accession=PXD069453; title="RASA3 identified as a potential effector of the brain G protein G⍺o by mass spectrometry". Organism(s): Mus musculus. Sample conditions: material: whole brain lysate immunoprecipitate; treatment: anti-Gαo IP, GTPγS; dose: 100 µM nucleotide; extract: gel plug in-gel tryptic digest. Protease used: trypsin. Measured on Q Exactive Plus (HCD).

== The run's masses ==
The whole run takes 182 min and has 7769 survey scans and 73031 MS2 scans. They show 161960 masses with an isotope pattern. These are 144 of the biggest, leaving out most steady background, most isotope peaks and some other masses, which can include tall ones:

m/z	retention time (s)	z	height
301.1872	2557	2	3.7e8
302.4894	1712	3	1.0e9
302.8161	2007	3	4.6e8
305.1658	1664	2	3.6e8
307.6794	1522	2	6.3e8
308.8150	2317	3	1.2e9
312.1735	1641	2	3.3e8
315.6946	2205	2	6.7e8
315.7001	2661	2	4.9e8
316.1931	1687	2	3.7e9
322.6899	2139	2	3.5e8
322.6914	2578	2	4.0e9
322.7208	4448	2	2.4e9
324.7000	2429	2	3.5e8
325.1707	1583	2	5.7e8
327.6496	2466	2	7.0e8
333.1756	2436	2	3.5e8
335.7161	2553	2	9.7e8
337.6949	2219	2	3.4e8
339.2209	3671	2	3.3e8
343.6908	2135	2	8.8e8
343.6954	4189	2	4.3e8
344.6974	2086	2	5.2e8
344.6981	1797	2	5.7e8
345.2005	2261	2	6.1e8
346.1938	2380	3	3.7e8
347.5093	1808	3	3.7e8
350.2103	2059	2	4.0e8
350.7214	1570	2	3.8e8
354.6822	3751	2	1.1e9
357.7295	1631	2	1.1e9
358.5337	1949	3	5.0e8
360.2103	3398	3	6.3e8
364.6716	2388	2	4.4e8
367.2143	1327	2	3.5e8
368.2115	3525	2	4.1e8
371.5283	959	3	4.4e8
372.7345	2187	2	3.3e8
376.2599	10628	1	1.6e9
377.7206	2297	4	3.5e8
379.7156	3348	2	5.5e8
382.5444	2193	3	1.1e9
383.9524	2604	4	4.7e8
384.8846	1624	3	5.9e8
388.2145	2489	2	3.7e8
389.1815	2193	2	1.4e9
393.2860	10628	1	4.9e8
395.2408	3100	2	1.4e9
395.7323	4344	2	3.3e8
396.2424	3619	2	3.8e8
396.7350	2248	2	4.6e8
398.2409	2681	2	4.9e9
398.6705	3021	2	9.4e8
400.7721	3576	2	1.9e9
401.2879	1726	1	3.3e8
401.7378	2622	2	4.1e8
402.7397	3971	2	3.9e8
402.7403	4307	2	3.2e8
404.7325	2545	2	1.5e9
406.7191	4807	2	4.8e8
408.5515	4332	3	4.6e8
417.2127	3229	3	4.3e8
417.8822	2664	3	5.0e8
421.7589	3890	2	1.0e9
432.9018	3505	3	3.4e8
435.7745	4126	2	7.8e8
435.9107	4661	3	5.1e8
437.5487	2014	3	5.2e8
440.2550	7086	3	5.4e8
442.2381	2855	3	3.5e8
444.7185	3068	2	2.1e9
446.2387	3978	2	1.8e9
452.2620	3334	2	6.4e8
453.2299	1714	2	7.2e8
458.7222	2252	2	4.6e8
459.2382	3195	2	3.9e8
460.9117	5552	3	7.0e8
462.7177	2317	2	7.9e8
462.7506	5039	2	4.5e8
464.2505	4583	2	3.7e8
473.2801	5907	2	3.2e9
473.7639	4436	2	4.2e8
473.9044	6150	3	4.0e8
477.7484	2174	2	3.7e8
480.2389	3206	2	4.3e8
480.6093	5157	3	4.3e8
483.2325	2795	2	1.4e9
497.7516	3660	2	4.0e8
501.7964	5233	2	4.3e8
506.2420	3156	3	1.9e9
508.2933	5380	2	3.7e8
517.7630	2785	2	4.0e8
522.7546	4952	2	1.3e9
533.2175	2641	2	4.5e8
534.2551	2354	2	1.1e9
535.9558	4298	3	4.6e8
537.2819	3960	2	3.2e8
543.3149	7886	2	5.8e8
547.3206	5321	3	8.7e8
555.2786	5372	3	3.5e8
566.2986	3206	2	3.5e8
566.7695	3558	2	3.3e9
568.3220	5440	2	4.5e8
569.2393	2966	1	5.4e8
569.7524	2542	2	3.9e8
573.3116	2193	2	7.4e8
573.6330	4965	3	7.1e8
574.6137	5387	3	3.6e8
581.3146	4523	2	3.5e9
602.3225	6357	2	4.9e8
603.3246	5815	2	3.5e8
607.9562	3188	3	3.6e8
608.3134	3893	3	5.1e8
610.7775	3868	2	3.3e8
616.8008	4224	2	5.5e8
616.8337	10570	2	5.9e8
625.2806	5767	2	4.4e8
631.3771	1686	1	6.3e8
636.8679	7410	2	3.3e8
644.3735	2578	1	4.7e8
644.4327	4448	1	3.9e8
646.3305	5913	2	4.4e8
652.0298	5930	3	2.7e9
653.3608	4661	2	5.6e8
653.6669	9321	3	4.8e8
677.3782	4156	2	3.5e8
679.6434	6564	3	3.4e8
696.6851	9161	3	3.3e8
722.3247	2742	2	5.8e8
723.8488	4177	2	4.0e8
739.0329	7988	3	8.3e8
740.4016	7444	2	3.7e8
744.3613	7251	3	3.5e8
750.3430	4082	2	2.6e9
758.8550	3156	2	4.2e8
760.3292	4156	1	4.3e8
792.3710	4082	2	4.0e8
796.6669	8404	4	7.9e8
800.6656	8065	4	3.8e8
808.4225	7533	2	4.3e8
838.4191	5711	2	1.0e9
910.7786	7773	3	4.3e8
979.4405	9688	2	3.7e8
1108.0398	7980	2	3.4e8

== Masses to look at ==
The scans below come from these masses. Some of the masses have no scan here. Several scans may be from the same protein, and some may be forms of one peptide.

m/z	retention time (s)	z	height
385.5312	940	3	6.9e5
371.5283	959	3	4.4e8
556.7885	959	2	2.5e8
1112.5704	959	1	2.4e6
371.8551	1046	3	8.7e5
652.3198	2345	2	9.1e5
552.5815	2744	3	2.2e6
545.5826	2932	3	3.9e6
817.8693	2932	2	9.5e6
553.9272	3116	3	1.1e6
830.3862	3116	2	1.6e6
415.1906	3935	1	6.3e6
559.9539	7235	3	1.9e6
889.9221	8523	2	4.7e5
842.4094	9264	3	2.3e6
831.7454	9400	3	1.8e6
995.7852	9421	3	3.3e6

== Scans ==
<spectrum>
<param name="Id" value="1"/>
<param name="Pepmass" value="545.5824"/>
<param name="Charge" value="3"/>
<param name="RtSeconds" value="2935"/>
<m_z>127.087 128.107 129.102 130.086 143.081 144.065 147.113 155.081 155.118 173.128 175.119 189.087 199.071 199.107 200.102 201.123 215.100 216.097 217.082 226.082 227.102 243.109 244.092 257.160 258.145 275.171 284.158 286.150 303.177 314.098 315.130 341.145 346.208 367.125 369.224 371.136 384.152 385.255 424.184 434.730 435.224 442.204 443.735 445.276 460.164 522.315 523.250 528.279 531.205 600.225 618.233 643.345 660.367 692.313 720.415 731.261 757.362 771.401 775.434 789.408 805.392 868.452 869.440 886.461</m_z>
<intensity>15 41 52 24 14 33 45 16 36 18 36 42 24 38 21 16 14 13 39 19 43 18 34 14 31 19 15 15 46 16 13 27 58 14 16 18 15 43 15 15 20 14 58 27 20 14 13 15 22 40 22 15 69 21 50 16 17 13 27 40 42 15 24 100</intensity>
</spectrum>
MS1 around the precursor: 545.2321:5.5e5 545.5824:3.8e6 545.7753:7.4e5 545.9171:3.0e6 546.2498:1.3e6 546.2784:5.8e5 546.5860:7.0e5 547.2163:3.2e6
Peak labels: 147.11 = y1 +K, 275.17 = y2 +Q, 346.21 = y3 +A, 445.28 = y4 +V, 660.37 = y6 +NT, 789.41 = y7 +E, 886.46 = y8 +P, 443.74 = y8++, 217.08 = b2 +N(+0.98)T, 460.16 = b4 +DQ, 531.21 = b5 +A, 618.23 = b6 +S, 129.10 = y1-H2O, 130.09 = y1-NH3, 257.16 = y2-H2O, 258.15 = y2-NH3, 643.35 = y6-NH3, 771.40 = y7-H2O, 868.45 = y8-H2O, 869.44 = y8-NH3, 434.73 = y8-H2O++, 435.22 = y8-NH3++, 199.07 = b2-H2O, 314.10 = b3-H2O, 600.23 = b6-H2O, 731.26 = b7-H2O, 189.09 = a2, 173.13 = int. TV-CO, 199.11 = int. PE-CO, 200.10 = int. QA, 201.12 = int. TV, 216.10 = int. NT, 227.10 = int. PE, 244.09 = int. DQ, 315.13 = int. DQA, 341.15 = int. PEN
Possible sequences:
1. N(+0.98)TDQASMPENTVAQK: fairly high, 90%
2. NTDQ(+0.98)ASMPENTVAQK: very low, 5%
Protein: Myosin-10 (Myh10, Q61879)

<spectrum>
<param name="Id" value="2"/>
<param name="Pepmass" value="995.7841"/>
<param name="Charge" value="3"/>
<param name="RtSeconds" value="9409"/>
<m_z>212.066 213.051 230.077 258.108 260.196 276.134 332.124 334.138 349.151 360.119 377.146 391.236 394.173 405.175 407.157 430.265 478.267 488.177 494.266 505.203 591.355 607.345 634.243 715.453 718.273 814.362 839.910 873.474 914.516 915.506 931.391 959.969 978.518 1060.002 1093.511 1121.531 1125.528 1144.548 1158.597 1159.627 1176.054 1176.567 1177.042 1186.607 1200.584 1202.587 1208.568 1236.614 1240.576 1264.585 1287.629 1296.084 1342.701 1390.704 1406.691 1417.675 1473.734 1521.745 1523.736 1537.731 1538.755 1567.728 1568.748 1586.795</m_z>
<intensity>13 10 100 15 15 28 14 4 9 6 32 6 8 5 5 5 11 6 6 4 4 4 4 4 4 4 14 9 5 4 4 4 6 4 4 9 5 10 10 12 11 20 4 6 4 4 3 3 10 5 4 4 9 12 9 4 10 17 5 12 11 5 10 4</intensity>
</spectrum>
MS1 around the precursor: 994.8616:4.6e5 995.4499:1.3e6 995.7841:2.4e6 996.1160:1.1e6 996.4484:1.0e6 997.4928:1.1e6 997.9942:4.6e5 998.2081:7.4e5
Peak labels: 260.20 = y2 +LK, 391.24 = y3 +M, 478.27 = y4 +S, 591.36 = y5 +L, 1186.61 = y10, 1390.70 = y12 +GF, 1521.75 = y13 +M, 959.97 = y16++ +M(+15.99)HI, 1060.00 = y18++ +EA, 1125.53 = y19++ +M, 1176.05 = y20++ +T, 1240.58 = y21++ +E, 230.08 = b2 +DN, 377.15 = b3 +F, 505.20 = b4 +Q, 634.24 = b5 +E, 1208.57 = y21-CH4SO++, 1296.08 = y22-NH3++, 212.07 = b2-H2O, 213.05 = b2-NH3, 360.12 = b3-NH3, 488.18 = b4-NH3, 718.27 = b6-NH3, 349.15 = a3, 258.11 = int. QE, 276.13 = int. FQ, 405.18 = int. FQE
Possible sequences:
1. DNFQETMEAM(+15.99)HIMGFSHEEILSMLK at M+1: medium, 75%
2. DNFQETMEAMHIM(+15.99)GFSHEEILSMLK at M+1: very low, 15%
3. DNFQETMEAMHIMGFSHEEILSM(+15.99)LK at M+1: very low, 5%
Protein: Myosin-10 (Myh10, Q61879)

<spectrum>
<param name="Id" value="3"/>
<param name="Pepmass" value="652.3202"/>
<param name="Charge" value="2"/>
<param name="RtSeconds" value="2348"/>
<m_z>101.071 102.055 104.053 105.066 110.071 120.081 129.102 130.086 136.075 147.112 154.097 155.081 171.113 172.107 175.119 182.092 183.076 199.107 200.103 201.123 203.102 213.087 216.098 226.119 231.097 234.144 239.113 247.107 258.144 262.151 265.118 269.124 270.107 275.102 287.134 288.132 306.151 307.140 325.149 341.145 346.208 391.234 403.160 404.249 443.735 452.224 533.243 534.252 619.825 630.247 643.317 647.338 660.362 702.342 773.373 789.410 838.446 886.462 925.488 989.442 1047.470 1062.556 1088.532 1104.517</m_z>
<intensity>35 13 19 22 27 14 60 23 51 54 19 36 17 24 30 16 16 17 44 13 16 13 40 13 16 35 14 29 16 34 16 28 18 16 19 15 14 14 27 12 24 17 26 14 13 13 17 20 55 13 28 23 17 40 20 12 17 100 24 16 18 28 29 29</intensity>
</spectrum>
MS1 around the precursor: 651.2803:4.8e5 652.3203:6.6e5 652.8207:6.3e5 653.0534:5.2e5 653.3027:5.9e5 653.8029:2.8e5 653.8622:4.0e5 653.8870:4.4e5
Compared with scan 1, the neutral mass is about 331.10 Da lighter. Recurring here: that scan's y1, y3, y6, y7, y8 and y8++. Shifted by that mass: that scan's b5 to 200.10 (b2 here), b6 to 287.13 (b3 here).
Peak labels: 147.11 = y1 +K, 346.21 = y3 +AQ, 660.36 = y6 +NTV, 789.41 = y7 +E, 886.46 = y8 +P, 443.74 = y8++, 200.10 = b2 +QA, 287.13 = b3 +S, 129.10 = y1-H2O, 130.09 = y1-NH3, 258.14 = y2-NH3, 182.09 = b2-H2O, 183.08 = b2-NH3, 269.12 = b3-H2O, 270.11 = b3-NH3, 101.07 = a1, 172.11 = a2, 643.32 = precursor-H2O++, 341.15 = int. PEN, 102.06 = immonium E, 104.05 = immonium M
Possible sequences:
1. QASMPENTVAQK: high, 99%
Protein: Myosin-10 (Myh10, Q61879)

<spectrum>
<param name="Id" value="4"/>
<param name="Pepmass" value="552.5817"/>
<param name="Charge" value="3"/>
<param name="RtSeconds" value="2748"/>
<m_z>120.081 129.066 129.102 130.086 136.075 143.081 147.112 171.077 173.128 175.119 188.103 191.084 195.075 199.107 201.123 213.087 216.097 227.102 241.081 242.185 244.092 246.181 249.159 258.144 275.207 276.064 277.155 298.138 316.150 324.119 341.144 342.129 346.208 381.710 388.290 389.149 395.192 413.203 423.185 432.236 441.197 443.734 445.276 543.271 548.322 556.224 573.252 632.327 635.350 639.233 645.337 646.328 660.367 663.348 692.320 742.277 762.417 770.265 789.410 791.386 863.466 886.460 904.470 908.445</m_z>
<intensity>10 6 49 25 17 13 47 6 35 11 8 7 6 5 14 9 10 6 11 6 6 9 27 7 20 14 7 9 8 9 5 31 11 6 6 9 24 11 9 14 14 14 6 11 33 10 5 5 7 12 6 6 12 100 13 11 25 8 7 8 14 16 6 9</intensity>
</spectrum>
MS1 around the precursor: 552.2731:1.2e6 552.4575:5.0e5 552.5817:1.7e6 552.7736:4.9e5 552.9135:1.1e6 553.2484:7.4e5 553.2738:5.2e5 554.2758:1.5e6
Relative to scan 1, the neutral mass is about 21.00 Da heavier. Recurring here: that scan's y1, y3, y4, y6, y7, y8 and y8++. Shifted by that mass: scan 1's b6 to 639.23.
Peak labels: 147.11 = y1 +K, 346.21 = y3 +AQ, 445.28 = y4 +V, 660.37 = y6 +NT, 789.41 = y7 +E, 886.46 = y8 +P, 443.73 = y8++, 216.10 = b2 +NT, 639.23 = b6, 770.27 = b7 +M, 129.10 = y1-H2O, 130.09 = y1-NH3, 258.14 = y2-NH3, 188.10 = a2, 742.28 = a7, 341.14 = int. PEN
Possible sequences:
1. NTDQASMPENTVAQK and a sodium ion in place of a proton (+21.982 Da), position not fixed by the fragments: fairly high, 90%
Protein: Myosin-10 (Myh10, Q61879)

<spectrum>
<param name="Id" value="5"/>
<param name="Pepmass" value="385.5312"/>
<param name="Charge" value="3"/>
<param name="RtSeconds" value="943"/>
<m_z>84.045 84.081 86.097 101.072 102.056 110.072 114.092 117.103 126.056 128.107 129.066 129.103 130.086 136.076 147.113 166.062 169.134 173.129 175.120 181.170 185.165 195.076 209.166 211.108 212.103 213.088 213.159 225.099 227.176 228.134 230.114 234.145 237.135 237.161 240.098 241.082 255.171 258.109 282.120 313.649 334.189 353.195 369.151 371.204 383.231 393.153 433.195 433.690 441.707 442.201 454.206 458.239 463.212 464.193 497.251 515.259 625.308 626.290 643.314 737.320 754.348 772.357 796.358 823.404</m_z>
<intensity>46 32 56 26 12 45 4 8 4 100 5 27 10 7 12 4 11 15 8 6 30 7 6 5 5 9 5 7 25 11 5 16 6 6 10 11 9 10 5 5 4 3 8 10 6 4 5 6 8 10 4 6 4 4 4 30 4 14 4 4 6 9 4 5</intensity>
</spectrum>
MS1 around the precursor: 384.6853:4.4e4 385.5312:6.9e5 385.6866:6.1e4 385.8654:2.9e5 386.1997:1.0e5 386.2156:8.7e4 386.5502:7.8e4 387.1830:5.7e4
Peak labels: 147.11 = y1 +K, 234.15 = y2 +S, 371.20 = y3 +H, 458.24 = y4 +S, 515.26 = y5 +G, 643.31 = y6 +Q, 772.36 = y7 +E, 255.17 = b2 +(+42.01)-LV, 383.23 = b3 +Q, 129.10 = y1-H2O, 130.09 = y1-NH3, 353.20 = y3-H2O, 497.25 = y5-H2O, 625.31 = y6-H2O, 626.29 = y6-NH3, 313.65 = y6-NH3++, 754.35 = y7-H2O, 441.71 = y8-H2O++, 442.20 = y8-NH3++, 237.16 = b2-H2O, 128.11 = a1, 227.18 = a2, 225.10 = int. SH, 228.13 = int. VQ, 230.11 = int. QE-CO, 240.10 = int. QE-H2O, 258.11 = int. QE, 282.12 = int. GSH, 369.15 = int. GSHS, 84.05 = immonium E-H2O, 84.08 = immonium K-NH3, 86.10 = immonium L/I, 101.07 = immonium Q, 102.06 = immonium E, 110.07 = immonium H
Possible sequences:
1. (+42.01)-LVQEQGSHSK: fairly high, 85%
2. something else: very low, 15%
Protein: Myosin-10 (Myh10, Q61879)

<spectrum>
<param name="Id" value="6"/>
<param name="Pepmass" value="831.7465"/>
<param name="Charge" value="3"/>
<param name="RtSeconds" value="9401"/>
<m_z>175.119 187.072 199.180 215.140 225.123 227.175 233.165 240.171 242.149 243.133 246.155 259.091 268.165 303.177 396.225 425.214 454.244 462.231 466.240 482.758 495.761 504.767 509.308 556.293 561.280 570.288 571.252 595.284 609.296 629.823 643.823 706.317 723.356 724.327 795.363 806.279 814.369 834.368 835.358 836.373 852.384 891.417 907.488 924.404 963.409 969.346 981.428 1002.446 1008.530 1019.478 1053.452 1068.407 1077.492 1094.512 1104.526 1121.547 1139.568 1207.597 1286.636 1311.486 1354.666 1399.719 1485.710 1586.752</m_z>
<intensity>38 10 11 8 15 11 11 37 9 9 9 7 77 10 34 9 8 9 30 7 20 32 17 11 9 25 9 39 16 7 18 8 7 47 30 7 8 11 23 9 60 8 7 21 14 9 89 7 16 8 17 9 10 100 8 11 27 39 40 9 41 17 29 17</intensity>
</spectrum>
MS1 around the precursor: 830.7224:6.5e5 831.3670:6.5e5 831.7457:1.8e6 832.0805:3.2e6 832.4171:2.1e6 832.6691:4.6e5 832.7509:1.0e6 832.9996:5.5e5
Peak labels: 175.12 = y1 +R, 303.18 = y2 +Q, 466.24 = y3 +Y, 595.28 = y4 +E, 724.33 = y5 +E, 852.38 = y6 +Q, 981.43 = y7 +E, 1094.51 = y8 +L, 1207.60 = y9 +I, 1354.67 = y10 +F, 1485.71 = y11 +M, 1586.75 = y12 +T, 268.17 = b2 +(+26.02)-LQ, 396.23 = b3 +Q, 509.31 = b4 +L, 907.49 = b7 +FNH, 454.24 = b7++, 1008.53 = b8 +T, 504.77 = b8++, 1139.57 = b9 +M, 570.29 = b9++, 1286.64 = b10 +F, 643.82 = b10++, 1399.72 = b11 +I, 706.32 = y5-H2O, 834.37 = y6-H2O, 835.36 = y6-NH3, 963.41 = y7-H2O, 1077.49 = y8-NH3, 1104.53 = y17-H2O++, 495.76 = b8-H2O++, 1121.55 = b9-H2O, 561.28 = b9-H2O++, 240.17 = a2, 199.18 = int. IL-CO, 215.14 = int. LE-CO, 225.12 = int. LE-H2O, 227.18 = int. IL, 242.15 = int. QL, 243.13 = int. LE, 259.09 = int. EE
Possible sequences:
1. (+26.02)-LQQLFNHTMFILEQEEYQR: medium, 65%
2. something else: very low, 35%
Protein: Myosin-10 (Myh10, Q61879) (or a close relative), if the peptide is right

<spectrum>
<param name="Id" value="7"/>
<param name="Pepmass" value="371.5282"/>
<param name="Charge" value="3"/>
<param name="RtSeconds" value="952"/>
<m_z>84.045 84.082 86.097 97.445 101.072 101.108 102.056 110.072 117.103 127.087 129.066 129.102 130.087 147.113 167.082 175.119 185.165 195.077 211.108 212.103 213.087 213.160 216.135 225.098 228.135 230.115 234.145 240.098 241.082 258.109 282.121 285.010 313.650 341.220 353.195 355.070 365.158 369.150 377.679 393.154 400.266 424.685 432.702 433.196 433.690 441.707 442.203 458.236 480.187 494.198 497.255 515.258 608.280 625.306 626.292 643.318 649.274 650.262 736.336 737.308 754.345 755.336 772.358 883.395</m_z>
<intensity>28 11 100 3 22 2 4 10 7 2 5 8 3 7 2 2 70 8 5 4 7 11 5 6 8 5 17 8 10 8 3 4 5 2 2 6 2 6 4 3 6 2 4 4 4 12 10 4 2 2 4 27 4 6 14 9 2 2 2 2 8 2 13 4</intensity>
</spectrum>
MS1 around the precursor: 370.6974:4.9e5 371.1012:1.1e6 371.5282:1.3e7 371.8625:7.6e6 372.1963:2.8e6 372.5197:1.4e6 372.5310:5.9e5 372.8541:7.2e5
Relative to scan 5, the neutral mass is about 42.01 Da lighter. Recurring here: that scan's y1, y2, y4, y5, y6 and y7. Shifted by that mass: scan 5's b2 to 213.16, b3 to 341.22.
Peak labels: 147.11 = y1 +K, 234.15 = y2 +S, 458.24 = y4 +SH, 515.26 = y5 +G, 643.32 = y6 +Q, 772.36 = y7 +E, 213.16 = b2 +LV, 341.22 = b3 +Q, 129.10 = y1-H2O, 130.09 = y1-NH3, 216.14 = y2-H2O, 353.20 = y3-H2O, 625.31 = y6-H2O, 626.29 = y6-NH3, 313.65 = y6-NH3++, 754.35 = y7-H2O, 755.34 = y7-NH3, 377.68 = y7-H2O++, 883.40 = y8-NH3, 441.71 = y8-H2O++, 442.20 = y8-NH3++, 185.17 = a2, 225.10 = int. SH, 228.14 = int. VQ, 230.12 = int. QE-CO, 240.10 = int. QE-H2O, 258.11 = int. QE, 282.12 = int. GSH, 369.15 = int. GSHS, 84.05 = immonium E-H2O, 84.08 = immonium K-NH3, 86.10 = immonium L/I, 101.07 = immonium Q, 101.11 = immonium K, 102.06 = immonium E, 110.07 = immonium H
Possible sequences:
1. LVQEQGSHSK: high, 99%
Protein: Myosin-10 (Myh10, Q61879)

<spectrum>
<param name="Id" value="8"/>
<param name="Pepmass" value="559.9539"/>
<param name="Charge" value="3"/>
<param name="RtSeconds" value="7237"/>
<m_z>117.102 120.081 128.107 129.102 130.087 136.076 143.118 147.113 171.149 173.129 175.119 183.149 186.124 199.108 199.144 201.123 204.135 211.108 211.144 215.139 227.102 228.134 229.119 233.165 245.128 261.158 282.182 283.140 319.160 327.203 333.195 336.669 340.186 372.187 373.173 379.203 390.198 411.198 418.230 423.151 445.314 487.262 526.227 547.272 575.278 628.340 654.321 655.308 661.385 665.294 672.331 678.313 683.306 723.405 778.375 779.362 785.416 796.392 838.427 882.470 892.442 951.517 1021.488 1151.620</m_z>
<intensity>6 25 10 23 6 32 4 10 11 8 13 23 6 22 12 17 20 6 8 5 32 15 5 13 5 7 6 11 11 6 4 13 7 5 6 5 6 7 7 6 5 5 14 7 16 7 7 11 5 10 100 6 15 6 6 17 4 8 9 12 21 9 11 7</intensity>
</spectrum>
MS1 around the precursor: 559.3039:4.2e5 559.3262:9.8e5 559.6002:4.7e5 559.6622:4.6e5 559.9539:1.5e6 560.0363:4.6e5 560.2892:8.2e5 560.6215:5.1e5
Peak labels: 147.11 = y1 +K, 390.20 = y3 +QD, 575.28 = y5 +GQ, 672.33 = y6 +P, 336.67 = y6++, 785.42 = y7 +I, 882.47 = y8 +P, 261.16 = b2 +FL, 683.31 = b6, 796.39 = b7 +I, 129.10 = y1-H2O, 130.09 = y1-NH3, 372.19 = y3-H2O, 373.17 = y3-NH3, 654.32 = y6-H2O, 655.31 = y6-NH3, 665.29 = b6-H2O, 778.38 = b7-H2O, 779.36 = b7-NH3, 233.17 = a2, 173.13 = int. LS-CO, 183.15 = int. IP-CO, 201.12 = int. LS, 211.14 = int. IP, 283.14 = int. PGQ, 411.20 = int. PGQQ, 423.15 = int. SN(+0.98)GY, 526.23 = int. PGQQD, 120.08 = immonium F, 136.08 = immonium Y
Possible sequences:
1. FLSN(+0.98)GYIPIPGQQDK: fairly high, 95%
Protein: Myosin-10 (Myh10, Q61879)

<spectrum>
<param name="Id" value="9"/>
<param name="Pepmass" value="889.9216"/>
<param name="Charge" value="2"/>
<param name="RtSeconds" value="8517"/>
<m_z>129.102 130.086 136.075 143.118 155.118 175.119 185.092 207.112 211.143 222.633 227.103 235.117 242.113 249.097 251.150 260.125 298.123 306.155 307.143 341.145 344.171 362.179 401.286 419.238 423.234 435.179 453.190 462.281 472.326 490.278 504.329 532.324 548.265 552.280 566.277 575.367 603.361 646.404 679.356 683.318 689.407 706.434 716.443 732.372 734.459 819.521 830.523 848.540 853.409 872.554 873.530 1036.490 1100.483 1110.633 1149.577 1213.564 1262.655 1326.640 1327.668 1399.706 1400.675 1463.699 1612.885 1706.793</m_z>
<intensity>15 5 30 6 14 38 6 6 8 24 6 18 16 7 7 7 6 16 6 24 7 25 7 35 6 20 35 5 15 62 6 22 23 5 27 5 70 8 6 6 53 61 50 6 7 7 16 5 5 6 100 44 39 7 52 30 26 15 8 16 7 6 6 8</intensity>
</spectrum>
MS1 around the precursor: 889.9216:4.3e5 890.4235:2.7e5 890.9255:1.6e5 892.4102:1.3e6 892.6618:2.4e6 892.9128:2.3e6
Peak labels: 175.12 = y1 +R, 423.23 = y3 +FT, 552.28 = y4 +E, 683.32 = y5 +M, 1100.48 = y9, 1213.56 = y10 +L, 1326.64 = y11 +L, 1463.70 = y12 +H, 732.37 = y12++, 453.19 = b3 +(+42.01)-LC(+57.02)H, 566.28 = b4 +L, 679.36 = b5 +L, 1036.49 = y9-CH4SO, 1262.66 = y11-CH4SO, 1399.71 = y12-CH4SO, 298.12 = b2-H2O, 435.18 = b3-H2O, 548.27 = b4-H2O
Possible sequences:
1. (+42.01)-LC(+57.02)HLLGM(+15.99)NVMEFTR: low, 50%
2. something else: low, 50%
Protein: Myosin-10 (Myh10, Q61879), if the peptide is right

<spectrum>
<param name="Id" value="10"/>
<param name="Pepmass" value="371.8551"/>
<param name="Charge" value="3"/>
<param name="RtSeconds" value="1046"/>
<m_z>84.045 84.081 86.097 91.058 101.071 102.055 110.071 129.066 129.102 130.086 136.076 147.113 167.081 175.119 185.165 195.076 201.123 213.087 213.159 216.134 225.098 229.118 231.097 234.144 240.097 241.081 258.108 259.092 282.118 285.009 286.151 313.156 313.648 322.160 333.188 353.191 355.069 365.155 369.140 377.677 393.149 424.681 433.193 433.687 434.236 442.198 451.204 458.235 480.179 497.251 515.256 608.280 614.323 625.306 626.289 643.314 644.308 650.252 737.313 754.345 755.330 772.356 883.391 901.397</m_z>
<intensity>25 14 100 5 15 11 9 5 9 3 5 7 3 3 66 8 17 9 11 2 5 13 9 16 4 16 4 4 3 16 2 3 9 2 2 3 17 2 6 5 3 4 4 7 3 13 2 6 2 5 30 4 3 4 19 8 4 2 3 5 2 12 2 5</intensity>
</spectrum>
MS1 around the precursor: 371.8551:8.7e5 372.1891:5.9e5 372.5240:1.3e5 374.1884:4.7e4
Compared with scan 7, the neutral mass is about 0.98 Da heavier. Recurring here: scan 7's b2, y1, y2, y4, y5, y6 and y7.
Peak labels: 147.11 = y1 +K, 234.14 = y2 +S, 458.24 = y4 +SH, 515.26 = y5 +G, 643.31 = y6 +Q, 322.16 = y6++, 772.36 = y7 +E, 901.40 = y8 +Q(+0.98), 451.20 = y8++, 213.16 = b2 +LV, 129.10 = y1-H2O, 130.09 = y1-NH3, 216.13 = y2-H2O, 353.19 = y3-H2O, 497.25 = y5-H2O, 625.31 = y6-H2O, 626.29 = y6-NH3, 313.16 = y6-H2O++, 313.65 = y6-NH3++, 754.35 = y7-H2O, 755.33 = y7-NH3, 377.68 = y7-H2O++, 883.39 = y8-H2O, 442.20 = y8-H2O++, 185.17 = a2, 201.12 = int. VQ(+0.98)-CO, 225.10 = int. SH, 229.12 = int. VQ(+0.98), 231.10 = int. Q(+0.98)E-CO, 240.10 = int. EQ-H2O, 241.08 = int. Q(+0.98)E-H2O, 258.11 = int. EQ, 259.09 = int. Q(+0.98)E, 282.12 = int. GSH, 84.05 = immonium E-H2O, 84.08 = immonium K-NH3, 86.10 = immonium L/I, 101.07 = immonium Q, 102.06 = immonium E, 110.07 = immonium H
Possible sequences:
1. LVQ(+0.98)EQGSHSK: high, 99%
Protein: Myosin-10 (Myh10, Q61879)

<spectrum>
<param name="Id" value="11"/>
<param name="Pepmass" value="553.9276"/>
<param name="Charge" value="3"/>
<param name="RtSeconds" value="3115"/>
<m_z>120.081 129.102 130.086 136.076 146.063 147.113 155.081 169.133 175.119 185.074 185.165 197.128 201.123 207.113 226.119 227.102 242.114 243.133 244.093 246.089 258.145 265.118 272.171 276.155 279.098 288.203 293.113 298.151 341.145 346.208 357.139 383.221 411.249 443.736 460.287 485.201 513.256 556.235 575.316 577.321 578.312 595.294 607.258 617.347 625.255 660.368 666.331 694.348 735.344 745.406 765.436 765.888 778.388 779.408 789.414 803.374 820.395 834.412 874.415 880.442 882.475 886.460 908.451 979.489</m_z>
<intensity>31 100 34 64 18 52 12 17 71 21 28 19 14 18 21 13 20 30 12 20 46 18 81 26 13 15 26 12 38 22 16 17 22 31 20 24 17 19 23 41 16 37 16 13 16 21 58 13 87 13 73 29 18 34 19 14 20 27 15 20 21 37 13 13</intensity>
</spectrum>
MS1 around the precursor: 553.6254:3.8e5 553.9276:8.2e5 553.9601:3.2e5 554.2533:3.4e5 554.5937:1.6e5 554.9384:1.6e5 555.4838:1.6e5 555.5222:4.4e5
Relative to scan 4, this peptide measures about 4.04 Da heavier. The peaks in common include scan 4's y1, y3, y6, y7, y8 and y8++.
Peak labels: 147.11 = y1 +K, 346.21 = y3 +AQ, 660.37 = y6 +NTV, 789.41 = y7 +E, 886.46 = y8 +P, 443.74 = y8++, 242.11 = b2 +(+26.02)-NT, 357.14 = b3 +D, 485.20 = b4 +Q, 556.24 = b5 +A, 129.10 = y1-H2O, 130.09 = y1-NH3, 258.15 = y2-NH3, 625.26 = b6-H2O
Possible sequences:
1. (+26.02)-NTDQASMPENTVAQK: fairly high, 85%
2. something else: very low, 15%
Protein: Myosin-10 (Myh10, Q61879)

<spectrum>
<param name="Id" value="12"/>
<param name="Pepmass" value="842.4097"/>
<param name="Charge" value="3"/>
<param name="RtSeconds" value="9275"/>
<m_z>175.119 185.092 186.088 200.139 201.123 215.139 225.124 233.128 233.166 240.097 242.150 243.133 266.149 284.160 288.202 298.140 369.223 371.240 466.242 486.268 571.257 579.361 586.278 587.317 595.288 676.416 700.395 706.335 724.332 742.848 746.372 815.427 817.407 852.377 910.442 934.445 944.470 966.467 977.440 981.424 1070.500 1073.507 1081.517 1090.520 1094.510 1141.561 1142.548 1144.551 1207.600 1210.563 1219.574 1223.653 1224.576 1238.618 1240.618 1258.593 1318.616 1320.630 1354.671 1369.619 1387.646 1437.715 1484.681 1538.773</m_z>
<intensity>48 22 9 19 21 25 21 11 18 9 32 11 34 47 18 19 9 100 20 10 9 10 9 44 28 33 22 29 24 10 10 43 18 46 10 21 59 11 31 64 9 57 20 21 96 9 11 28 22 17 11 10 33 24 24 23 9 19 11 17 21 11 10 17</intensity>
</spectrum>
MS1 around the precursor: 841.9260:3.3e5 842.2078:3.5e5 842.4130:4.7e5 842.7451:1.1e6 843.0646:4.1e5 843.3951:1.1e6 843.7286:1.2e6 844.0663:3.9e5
Peak labels: none
Possible sequences: no reliable match

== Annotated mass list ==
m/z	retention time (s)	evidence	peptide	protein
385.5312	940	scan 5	(+42.01)-LVQEQGSHSK	Myh10
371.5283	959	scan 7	LVQEQGSHSK	Myh10
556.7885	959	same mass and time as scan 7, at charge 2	LVQEQGSHSK	Myh10
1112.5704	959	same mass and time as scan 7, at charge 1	LVQEQGSHSK	Myh10
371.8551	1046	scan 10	LVQ(+0.98)EQGSHSK	Myh10
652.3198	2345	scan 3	QASMPENTVAQK	Myh10
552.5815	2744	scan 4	NTDQASMPENTVAQK and a sodium ion in place of a proton (+21.982 Da), position not fixed by the fragments	Myh10
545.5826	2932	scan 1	N(+0.98)TDQASMPENTVAQK (site uncertain)	Myh10
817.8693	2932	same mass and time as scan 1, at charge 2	N(+0.98)TDQASMPENTVAQK (site uncertain)	Myh10
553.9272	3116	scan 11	(+26.02)-NTDQASMPENTVAQK	Myh10
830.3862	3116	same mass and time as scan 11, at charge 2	(+26.02)-NTDQASMPENTVAQK	Myh10
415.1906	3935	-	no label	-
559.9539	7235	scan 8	FLSN(+0.98)GYIPIPGQQDK	Myh10
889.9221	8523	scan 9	(+42.01)-LC(+57.02)HLLGM(+15.99)NVMEFTR (only a guess)	Myh10, if the peptide is right
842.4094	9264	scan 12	no label	-
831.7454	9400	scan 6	(+26.02)-LQQLFNHTMFILEQEEYQR (uncertain)	Myh10 (or a close relative), if the peptide is right
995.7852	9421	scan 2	DNFQETMEAM(+15.99)HIMGFSHEEILSMLK at M+1 (site uncertain)	Myh10

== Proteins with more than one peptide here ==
- Scans 1, 2, 3, 4, 5, 7, 8, 10 and 11: 5 peptides of Myosin-10 (Myh10, Q61879). These scans cover residues 309-348, 366-380 and 553-562 of its 1976 residues. Scans 6 and 9 may belong here too.